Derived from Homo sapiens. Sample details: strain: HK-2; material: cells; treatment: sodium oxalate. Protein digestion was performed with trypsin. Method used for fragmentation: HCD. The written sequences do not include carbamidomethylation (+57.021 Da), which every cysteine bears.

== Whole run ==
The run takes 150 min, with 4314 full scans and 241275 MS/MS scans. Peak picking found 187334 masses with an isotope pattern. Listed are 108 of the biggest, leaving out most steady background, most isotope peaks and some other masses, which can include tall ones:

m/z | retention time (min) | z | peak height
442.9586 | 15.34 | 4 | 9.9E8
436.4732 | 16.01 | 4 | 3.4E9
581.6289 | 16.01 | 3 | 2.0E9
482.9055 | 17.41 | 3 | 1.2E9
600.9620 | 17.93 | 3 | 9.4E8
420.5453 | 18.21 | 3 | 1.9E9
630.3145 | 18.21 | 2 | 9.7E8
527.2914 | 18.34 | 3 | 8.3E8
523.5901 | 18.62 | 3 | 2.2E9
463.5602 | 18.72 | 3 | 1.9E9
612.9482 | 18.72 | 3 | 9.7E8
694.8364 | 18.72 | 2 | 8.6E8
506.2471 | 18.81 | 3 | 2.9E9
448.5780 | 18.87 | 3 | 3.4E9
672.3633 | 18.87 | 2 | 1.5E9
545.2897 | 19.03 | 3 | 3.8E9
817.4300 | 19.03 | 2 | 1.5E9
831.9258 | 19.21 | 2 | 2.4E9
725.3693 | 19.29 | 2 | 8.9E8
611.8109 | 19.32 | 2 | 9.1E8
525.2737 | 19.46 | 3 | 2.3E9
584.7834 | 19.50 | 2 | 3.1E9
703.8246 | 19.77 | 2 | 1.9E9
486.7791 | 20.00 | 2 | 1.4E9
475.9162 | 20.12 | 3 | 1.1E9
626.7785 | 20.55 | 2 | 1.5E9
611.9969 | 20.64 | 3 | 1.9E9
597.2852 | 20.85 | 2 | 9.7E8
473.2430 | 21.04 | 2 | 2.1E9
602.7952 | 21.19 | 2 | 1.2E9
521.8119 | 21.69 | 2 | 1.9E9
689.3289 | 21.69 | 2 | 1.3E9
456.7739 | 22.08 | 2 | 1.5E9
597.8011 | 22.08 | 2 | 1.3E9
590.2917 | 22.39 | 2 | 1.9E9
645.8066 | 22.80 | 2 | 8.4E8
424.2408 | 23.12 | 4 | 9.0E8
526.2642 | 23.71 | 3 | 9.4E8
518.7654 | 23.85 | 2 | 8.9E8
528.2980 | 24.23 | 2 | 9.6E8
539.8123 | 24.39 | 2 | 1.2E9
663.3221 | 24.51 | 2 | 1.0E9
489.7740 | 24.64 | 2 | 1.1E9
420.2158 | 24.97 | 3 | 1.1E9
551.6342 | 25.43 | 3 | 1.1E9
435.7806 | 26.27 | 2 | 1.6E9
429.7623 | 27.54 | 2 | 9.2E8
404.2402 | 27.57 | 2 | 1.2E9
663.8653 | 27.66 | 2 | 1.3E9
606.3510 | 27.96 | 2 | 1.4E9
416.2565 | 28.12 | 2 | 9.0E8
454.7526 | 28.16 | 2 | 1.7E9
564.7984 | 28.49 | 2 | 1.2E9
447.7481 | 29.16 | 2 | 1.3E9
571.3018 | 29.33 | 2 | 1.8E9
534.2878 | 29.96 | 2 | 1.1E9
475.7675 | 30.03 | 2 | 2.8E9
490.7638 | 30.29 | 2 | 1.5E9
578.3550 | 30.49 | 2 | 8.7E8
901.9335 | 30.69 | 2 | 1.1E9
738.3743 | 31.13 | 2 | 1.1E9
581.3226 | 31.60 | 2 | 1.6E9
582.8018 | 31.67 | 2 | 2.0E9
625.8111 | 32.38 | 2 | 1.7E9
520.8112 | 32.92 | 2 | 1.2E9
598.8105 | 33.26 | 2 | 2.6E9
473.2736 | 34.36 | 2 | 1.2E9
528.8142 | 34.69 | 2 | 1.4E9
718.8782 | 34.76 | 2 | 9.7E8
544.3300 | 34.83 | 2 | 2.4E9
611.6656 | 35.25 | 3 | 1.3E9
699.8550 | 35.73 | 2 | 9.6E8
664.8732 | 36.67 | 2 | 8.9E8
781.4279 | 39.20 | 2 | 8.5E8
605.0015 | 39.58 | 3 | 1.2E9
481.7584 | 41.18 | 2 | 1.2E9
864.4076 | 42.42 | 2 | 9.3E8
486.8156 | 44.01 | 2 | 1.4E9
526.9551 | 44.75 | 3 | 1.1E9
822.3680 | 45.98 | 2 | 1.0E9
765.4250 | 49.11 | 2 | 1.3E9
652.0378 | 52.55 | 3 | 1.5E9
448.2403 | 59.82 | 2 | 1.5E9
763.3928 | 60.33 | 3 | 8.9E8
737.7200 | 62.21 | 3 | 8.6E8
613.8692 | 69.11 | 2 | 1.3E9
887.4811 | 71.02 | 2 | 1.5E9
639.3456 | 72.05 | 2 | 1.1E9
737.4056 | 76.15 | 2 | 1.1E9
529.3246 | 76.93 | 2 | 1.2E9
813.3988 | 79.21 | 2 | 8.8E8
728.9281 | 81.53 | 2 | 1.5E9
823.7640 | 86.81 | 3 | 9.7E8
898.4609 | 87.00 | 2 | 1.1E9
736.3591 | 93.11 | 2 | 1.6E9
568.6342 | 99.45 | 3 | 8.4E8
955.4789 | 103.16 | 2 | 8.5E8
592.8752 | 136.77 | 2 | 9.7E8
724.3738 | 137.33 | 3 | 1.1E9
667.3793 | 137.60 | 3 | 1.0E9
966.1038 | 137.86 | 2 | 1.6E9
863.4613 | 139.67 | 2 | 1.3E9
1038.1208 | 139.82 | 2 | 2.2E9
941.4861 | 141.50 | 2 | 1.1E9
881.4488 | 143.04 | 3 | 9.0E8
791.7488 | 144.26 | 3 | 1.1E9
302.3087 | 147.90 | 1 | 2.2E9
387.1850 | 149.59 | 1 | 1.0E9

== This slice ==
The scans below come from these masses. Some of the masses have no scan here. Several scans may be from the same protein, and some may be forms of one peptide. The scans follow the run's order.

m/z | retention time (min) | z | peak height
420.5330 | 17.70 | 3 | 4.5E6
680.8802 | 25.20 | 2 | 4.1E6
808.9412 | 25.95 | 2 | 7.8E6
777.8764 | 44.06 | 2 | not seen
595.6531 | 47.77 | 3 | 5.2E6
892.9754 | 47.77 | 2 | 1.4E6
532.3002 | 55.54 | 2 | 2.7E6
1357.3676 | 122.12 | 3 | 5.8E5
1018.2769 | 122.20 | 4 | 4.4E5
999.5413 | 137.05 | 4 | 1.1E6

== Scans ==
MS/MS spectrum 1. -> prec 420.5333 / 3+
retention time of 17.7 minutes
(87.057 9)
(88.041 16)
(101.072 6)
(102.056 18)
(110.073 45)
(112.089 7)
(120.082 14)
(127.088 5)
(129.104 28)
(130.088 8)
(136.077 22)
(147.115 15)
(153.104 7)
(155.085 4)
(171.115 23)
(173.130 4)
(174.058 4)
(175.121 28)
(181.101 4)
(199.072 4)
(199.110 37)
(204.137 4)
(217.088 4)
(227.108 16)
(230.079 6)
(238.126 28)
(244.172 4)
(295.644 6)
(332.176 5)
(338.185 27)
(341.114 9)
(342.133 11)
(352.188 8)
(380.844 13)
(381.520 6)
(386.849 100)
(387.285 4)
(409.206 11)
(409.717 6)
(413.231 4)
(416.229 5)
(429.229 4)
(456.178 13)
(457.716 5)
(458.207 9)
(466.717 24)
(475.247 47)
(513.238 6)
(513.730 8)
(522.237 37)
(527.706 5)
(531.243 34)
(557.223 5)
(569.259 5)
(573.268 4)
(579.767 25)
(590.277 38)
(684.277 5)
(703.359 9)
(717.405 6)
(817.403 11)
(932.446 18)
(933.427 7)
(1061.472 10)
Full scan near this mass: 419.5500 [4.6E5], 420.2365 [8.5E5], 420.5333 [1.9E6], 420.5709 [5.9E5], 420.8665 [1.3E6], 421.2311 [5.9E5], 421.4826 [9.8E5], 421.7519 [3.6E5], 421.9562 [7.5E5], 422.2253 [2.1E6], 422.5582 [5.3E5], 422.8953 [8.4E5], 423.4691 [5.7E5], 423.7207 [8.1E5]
Top hit: TPEDNLDHYR, 99%
What each peak is: 87.057 imm N, 88.041 imm D, 102.056 imm E, 110.073 imm H, 112.089 imm R-NH3, 136.077 imm Y, 171.115 a2, 175.121 y1, 181.101 b2-H2O, 199.110 b2, 230.079 internal-DN, 238.126 y3^2+, 295.644 y4^2+, 338.185 y2, 342.133 internal-PED, 352.188 y5^2+, 386.849 y9^3+, 409.206 y6^2+, 456.178 internal-PEDN, 457.716 y7-H2O^2+, 458.207 y7-NH3^2+, 466.717 y7^2+, 475.247 y3, 522.237 y8-H2O^2+, 531.243 y8^2+, 557.223 b5, 569.259 internal-PEDNL, 579.767 y9^2+, 590.277 y4, 703.359 y5, 817.403 y6, 932.446 y7, 1061.472 y8

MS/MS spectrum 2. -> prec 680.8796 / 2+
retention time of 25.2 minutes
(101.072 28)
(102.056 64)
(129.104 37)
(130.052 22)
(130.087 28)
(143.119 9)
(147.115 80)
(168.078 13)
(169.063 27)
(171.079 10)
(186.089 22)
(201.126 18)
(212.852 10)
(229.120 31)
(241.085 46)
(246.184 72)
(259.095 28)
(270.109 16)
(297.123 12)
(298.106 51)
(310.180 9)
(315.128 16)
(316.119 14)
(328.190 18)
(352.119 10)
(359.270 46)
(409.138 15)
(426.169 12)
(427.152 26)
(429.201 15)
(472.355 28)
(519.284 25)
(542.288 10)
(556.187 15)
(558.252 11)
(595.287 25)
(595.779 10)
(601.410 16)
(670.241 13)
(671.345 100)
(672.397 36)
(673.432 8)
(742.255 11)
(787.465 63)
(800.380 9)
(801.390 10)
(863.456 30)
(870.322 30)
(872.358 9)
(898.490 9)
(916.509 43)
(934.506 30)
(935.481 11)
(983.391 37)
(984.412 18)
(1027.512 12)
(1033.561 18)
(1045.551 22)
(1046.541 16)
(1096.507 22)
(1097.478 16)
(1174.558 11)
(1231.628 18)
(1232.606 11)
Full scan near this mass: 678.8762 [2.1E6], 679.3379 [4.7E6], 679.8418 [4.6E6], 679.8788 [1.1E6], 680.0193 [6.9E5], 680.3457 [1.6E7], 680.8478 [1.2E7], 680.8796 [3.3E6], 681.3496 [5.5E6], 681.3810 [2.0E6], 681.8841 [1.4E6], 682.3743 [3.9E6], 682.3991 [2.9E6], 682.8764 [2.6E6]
Top hit: EVVVAGSSLPTSSK, 75%
What each peak is: 102.056 a1, 129.104 y1-H2O, 130.087 y1-NH3, 147.115 y1, 201.126 a2, 229.120 b2, 310.180 b3-H2O, 328.190 b3, 519.284 y5, 863.456 y9, 1033.561 y11

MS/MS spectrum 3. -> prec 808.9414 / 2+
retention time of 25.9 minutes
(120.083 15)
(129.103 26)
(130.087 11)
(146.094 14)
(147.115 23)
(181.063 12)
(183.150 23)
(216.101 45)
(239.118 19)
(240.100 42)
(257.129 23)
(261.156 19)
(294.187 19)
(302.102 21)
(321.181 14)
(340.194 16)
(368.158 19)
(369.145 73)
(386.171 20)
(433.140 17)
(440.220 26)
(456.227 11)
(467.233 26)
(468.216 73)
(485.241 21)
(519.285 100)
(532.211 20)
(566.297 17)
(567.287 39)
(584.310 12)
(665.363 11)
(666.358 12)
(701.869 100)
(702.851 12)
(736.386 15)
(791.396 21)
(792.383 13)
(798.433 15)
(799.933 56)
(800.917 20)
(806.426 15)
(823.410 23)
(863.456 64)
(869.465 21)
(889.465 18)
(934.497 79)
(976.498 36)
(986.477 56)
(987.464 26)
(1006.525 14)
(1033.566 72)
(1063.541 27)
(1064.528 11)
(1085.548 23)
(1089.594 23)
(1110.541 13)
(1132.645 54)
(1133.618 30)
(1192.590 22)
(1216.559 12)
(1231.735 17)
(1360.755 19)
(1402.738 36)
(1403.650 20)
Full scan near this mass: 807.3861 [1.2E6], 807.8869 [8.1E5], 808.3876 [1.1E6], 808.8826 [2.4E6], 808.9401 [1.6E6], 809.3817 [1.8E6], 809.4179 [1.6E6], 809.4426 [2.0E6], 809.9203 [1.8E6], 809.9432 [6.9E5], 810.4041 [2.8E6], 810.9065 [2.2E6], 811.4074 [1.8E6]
Top hit: QQEVVVAGSSLPTSSK, 99%
What each peak is: 129.103 y1-H2O, 130.087 y1-NH3, 147.115 y1, 216.101 internal-AGS, 239.118 b2-H2O, 240.100 b2-NH3, 257.129 b2, 321.181 y3, 368.158 b3-H2O, 369.145 b3-NH3, 386.171 b3, 467.233 b4-H2O, 468.216 b4-NH3, 485.241 b4, 519.285 y5, 566.297 b5-H2O, 567.287 b5-NH3, 584.310 b5, 665.363 b6-H2O, 666.358 b6-NH3, 736.386 y15-NH3^2+, 799.933 parent-H2O^2+, 806.426 y8, 863.456 y9, 934.497 y10, 1033.566 y11, 1132.645 y12, 1360.755 y14

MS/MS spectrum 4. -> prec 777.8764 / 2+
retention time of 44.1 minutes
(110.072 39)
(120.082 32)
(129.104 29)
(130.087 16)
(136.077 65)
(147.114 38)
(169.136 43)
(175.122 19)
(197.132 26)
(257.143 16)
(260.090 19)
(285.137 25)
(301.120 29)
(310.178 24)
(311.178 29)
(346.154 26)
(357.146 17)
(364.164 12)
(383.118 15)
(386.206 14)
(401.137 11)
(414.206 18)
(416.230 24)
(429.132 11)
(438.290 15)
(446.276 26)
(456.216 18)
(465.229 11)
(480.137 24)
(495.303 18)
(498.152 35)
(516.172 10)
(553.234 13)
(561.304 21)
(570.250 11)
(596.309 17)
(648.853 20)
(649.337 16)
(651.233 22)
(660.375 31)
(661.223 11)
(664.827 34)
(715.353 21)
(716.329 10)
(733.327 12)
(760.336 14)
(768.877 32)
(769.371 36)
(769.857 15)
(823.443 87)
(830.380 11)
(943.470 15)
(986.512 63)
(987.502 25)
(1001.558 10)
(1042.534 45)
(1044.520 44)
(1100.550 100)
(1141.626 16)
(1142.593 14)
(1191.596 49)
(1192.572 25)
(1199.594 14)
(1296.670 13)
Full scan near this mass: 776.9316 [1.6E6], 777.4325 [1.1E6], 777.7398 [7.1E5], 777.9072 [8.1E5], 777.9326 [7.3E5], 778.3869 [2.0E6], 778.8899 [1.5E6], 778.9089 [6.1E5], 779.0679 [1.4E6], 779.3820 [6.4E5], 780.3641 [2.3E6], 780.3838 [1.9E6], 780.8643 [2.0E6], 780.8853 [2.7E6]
Top hit: EPHFTLDGNSFYK, 99%
What each peak is: 110.072 imm H, 120.082 imm F, 129.104 y1-H2O, 130.087 y1-NH3, 136.077 imm Y, 147.114 y1, 310.178 y2, 346.154 b3-H2O, 364.164 b3, 664.827 y11^2+, 715.353 y6, 768.877 parent-H2O^2+, 769.371 parent-NH3^2+, 830.380 y7, 943.470 y8, 1044.520 y9, 1191.596 y10

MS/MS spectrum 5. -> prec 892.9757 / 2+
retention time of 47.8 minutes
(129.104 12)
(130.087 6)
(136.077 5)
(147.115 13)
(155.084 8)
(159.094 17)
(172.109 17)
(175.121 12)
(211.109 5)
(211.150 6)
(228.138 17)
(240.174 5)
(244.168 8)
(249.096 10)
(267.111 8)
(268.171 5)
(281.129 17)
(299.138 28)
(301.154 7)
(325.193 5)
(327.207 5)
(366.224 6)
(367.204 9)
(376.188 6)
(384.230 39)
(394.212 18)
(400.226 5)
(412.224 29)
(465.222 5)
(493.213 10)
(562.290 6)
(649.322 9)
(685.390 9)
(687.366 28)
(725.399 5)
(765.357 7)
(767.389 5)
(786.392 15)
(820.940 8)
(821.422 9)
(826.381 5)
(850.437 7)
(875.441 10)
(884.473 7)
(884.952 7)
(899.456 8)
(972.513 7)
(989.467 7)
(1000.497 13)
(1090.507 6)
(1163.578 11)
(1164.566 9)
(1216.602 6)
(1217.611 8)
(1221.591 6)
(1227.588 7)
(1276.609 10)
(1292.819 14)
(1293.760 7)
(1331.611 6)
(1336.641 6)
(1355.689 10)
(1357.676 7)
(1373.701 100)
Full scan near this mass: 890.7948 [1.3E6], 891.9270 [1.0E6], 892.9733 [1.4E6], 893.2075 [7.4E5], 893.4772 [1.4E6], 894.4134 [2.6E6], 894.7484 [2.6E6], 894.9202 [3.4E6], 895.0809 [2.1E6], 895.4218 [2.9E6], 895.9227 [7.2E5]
Top hit: SGPGLPLYTLHSSVNDK, 99%
What each peak is: 129.104 y1-H2O, 130.087 y1-NH3, 136.077 imm Y, 147.115 y1, 155.084 internal-GP, 281.129 b4-H2O, 299.138 b4, 301.154 internal-SVN, 325.193 internal-GPGL, 376.188 y3, 384.230 a5, 394.212 b5-H2O, 412.224 b5, 562.290 y5, 649.322 y6, 687.366 y12^2+, 786.392 y7, 820.940 y15^2+, 884.473 parent-NH3^2+, 899.456 y8, 1163.578 y10, 1355.689 y12-H2O, 1373.701 y12

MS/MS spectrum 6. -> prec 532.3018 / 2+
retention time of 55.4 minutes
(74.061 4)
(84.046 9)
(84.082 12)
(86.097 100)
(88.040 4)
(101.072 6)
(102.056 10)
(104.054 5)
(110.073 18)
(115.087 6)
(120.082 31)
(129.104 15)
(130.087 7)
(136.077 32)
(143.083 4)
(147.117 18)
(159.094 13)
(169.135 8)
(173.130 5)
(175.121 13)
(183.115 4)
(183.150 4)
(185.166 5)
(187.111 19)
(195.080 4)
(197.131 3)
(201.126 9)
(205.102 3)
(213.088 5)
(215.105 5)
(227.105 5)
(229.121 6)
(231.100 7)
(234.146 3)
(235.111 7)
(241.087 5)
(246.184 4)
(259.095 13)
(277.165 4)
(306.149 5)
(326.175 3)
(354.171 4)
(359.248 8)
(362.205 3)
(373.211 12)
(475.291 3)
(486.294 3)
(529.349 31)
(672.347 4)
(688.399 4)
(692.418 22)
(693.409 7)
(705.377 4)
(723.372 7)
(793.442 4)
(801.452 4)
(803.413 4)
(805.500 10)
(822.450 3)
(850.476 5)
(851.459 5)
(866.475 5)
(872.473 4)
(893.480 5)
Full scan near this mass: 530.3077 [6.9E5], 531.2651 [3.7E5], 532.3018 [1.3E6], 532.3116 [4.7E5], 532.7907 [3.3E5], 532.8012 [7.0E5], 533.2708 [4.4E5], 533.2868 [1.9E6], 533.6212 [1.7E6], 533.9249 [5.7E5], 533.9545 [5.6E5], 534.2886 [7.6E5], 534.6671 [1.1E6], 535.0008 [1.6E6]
Top hit: EELYGLALR, 98%
What each peak is: 84.046 imm E-H2O, 86.097 imm L/I, 102.056 a1, 136.077 imm Y, 175.121 y1, 231.100 a2, 241.087 b2-H2O, 259.095 b2, 354.171 b3-H2O, 529.349 y5, 692.418 y6, 805.500 y7

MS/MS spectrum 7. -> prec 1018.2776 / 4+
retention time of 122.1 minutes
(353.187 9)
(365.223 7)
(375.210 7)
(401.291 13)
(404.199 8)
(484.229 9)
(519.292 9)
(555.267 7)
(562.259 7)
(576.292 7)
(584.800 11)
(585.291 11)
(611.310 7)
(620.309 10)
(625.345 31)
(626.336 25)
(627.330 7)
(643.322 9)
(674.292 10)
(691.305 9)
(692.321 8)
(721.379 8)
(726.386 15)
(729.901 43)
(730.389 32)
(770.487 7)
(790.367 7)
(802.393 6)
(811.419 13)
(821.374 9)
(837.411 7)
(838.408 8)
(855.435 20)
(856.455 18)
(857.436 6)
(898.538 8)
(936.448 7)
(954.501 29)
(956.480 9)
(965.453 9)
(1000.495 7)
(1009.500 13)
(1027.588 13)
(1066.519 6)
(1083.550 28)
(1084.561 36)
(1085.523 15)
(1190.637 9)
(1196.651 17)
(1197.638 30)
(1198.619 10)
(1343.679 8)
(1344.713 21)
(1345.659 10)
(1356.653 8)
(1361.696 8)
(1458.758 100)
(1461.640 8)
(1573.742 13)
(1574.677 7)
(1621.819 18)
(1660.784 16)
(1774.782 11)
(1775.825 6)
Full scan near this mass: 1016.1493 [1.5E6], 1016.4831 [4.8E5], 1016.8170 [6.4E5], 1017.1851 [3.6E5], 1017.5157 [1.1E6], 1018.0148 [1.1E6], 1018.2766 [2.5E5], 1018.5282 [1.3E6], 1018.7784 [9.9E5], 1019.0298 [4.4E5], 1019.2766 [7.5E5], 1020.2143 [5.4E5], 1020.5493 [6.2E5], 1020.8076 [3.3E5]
Top hit: QQIMAALNSQTAVQFQQYAAQQYPGNYEQQQILIR, 90%
What each peak is: 353.187 b3-NH3, 401.291 y3, 484.229 b4-NH3, 555.267 b5-NH3, 643.322 b6, 721.379 y12-NH3^2+, 729.901 y12^2+, 770.487 y6, 811.419 y13^2+, 898.538 y7, 1027.588 y8, 1083.550 y18-NH3^2+, 1085.523 b10, 1190.637 y9, 1343.679 y11-H2O, 1344.713 y11-NH3, 1361.696 y11, 1458.758 y12, 1621.819 y13

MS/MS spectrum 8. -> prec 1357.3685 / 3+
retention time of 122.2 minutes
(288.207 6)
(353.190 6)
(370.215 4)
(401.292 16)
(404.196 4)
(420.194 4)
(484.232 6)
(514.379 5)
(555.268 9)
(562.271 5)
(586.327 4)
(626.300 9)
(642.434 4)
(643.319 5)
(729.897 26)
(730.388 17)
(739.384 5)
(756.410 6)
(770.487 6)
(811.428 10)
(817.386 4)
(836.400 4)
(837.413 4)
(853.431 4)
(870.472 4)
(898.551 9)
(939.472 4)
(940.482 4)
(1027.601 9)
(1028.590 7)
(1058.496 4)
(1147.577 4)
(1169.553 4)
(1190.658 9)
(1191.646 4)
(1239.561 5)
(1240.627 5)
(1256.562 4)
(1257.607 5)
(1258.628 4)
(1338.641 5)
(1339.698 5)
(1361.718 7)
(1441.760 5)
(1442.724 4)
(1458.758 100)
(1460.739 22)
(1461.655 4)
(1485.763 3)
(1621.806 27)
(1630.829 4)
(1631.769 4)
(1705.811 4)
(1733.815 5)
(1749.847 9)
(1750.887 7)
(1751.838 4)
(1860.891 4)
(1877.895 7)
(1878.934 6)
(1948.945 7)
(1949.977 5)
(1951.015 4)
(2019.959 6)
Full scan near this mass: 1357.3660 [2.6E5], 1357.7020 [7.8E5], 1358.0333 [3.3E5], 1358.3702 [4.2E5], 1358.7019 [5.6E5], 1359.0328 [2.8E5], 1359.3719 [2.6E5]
The same neutral mass as scan 7, at another charge and at about the same time. Recurring here: that scan's y7, y8, y9, y11, y12, y12^2+, y13 and y13^2+.
Top hit: QQIMAALNSQTAVQFQQYAAQQYPGNYEQQQILIR, 99%
What each peak is: 288.207 y2, 370.215 b3, 401.292 y3, 404.196 internal-QFQ, 484.232 b4-NH3, 514.379 y4, 555.268 b5-NH3, 626.300 b6-NH3, 642.434 y5, 643.319 b6, 729.897 y12^2+, 739.384 b7-NH3, 756.410 b7, 770.487 y6, 811.428 y13^2+, 853.431 b8-NH3, 898.551 y7, 939.472 y15^2+, 1027.601 y8, 1147.577 y19-NH3^2+, 1169.553 b11-NH3, 1190.658 y9, 1257.607 b12, 1361.718 y11, 1441.760 y12-NH3, 1442.724 y24^2+, 1458.758 y12, 1621.806 y13, 1705.811 y29-NH3^2+, 1749.847 y30^2+, 1860.891 y15-NH3

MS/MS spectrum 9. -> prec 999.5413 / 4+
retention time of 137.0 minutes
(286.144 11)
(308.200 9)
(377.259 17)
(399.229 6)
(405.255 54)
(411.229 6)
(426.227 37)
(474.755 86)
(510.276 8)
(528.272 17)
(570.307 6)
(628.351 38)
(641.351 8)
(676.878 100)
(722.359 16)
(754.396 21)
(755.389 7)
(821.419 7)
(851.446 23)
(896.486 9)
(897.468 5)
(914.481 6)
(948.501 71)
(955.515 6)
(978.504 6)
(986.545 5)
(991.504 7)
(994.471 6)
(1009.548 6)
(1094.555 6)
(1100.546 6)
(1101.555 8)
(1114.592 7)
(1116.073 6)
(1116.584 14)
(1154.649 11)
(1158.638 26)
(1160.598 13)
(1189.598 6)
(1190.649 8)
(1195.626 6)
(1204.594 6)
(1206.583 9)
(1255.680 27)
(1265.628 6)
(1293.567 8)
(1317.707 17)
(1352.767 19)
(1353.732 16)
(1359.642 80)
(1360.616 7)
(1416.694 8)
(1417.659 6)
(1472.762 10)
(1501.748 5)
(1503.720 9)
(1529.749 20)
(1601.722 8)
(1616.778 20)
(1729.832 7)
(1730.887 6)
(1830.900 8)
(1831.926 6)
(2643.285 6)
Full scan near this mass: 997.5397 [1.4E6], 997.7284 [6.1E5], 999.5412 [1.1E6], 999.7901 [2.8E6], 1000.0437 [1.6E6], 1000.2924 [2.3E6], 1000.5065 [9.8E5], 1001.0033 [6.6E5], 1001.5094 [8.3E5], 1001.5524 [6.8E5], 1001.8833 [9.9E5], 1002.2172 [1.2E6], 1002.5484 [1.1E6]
Top hit: LEVSVDGLTLSPDPEERPGAEGAPLLPPPLPPPSPPGSGR, 90%
What each peak is: 286.144 internal-DGL, 308.200 internal-LPP, 399.229 internal-TLSP, 405.255 internal-LPPP, 411.229 b4-H2O, 426.227 y9^2+, 474.755 y10^2+, 570.307 y6, 628.351 y13^2+, 676.878 y14^2+, 754.396 y8, 851.446 y9, 896.486 b9-H2O, 914.481 b9, 948.501 y10, 1116.073 b22-H2O^2+, 1116.584 b22-H2O^2+ isotope, 1158.638 y12, 1255.680 y13

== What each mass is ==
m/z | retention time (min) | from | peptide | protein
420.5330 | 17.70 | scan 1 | TPEDNLDHYR | DPP4
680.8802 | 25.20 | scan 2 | EVVVAGSSLPTSSK (uncertain) | ACBD3, if the peptide is right
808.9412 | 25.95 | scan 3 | QQEVVVAGSSLPTSSK | ACBD3
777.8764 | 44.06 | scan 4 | EPHFTLDGNSFYK | DPP4
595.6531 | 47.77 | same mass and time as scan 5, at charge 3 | SGPGLPLYTLHSSVNDK | DPP4
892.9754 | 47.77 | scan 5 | SGPGLPLYTLHSSVNDK | DPP4
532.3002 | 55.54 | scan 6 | EELYGLALR | ACBD3
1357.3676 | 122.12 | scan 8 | QQIMAALNSQTAVQFQQYAAQQYPGNYEQQQILIR | ACBD3
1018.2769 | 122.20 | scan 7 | QQIMAALNSQTAVQFQQYAAQQYPGNYEQQQILIR | ACBD3
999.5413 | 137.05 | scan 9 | LEVSVDGLTLSPDPEERPGAEGAPLLPPPLPPPSPPGSGR | ACBD3

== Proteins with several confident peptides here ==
- Scans 1, 4 and 5: 3 peptides of Dipeptidyl peptidase 4 (DPP4, P27487). These scans cover residues 361-373, 473-489 and 675-684 of its 766 residues.
- Scans 3, 6, 7, 8 and 9: 4 peptides of Golgi resident protein GCP60 (ACBD3, Q9H3P7). These scans cover residues 10-49, 84-92, 244-278 and 307-322 of its 528 residues. Scan 2 may belong here too.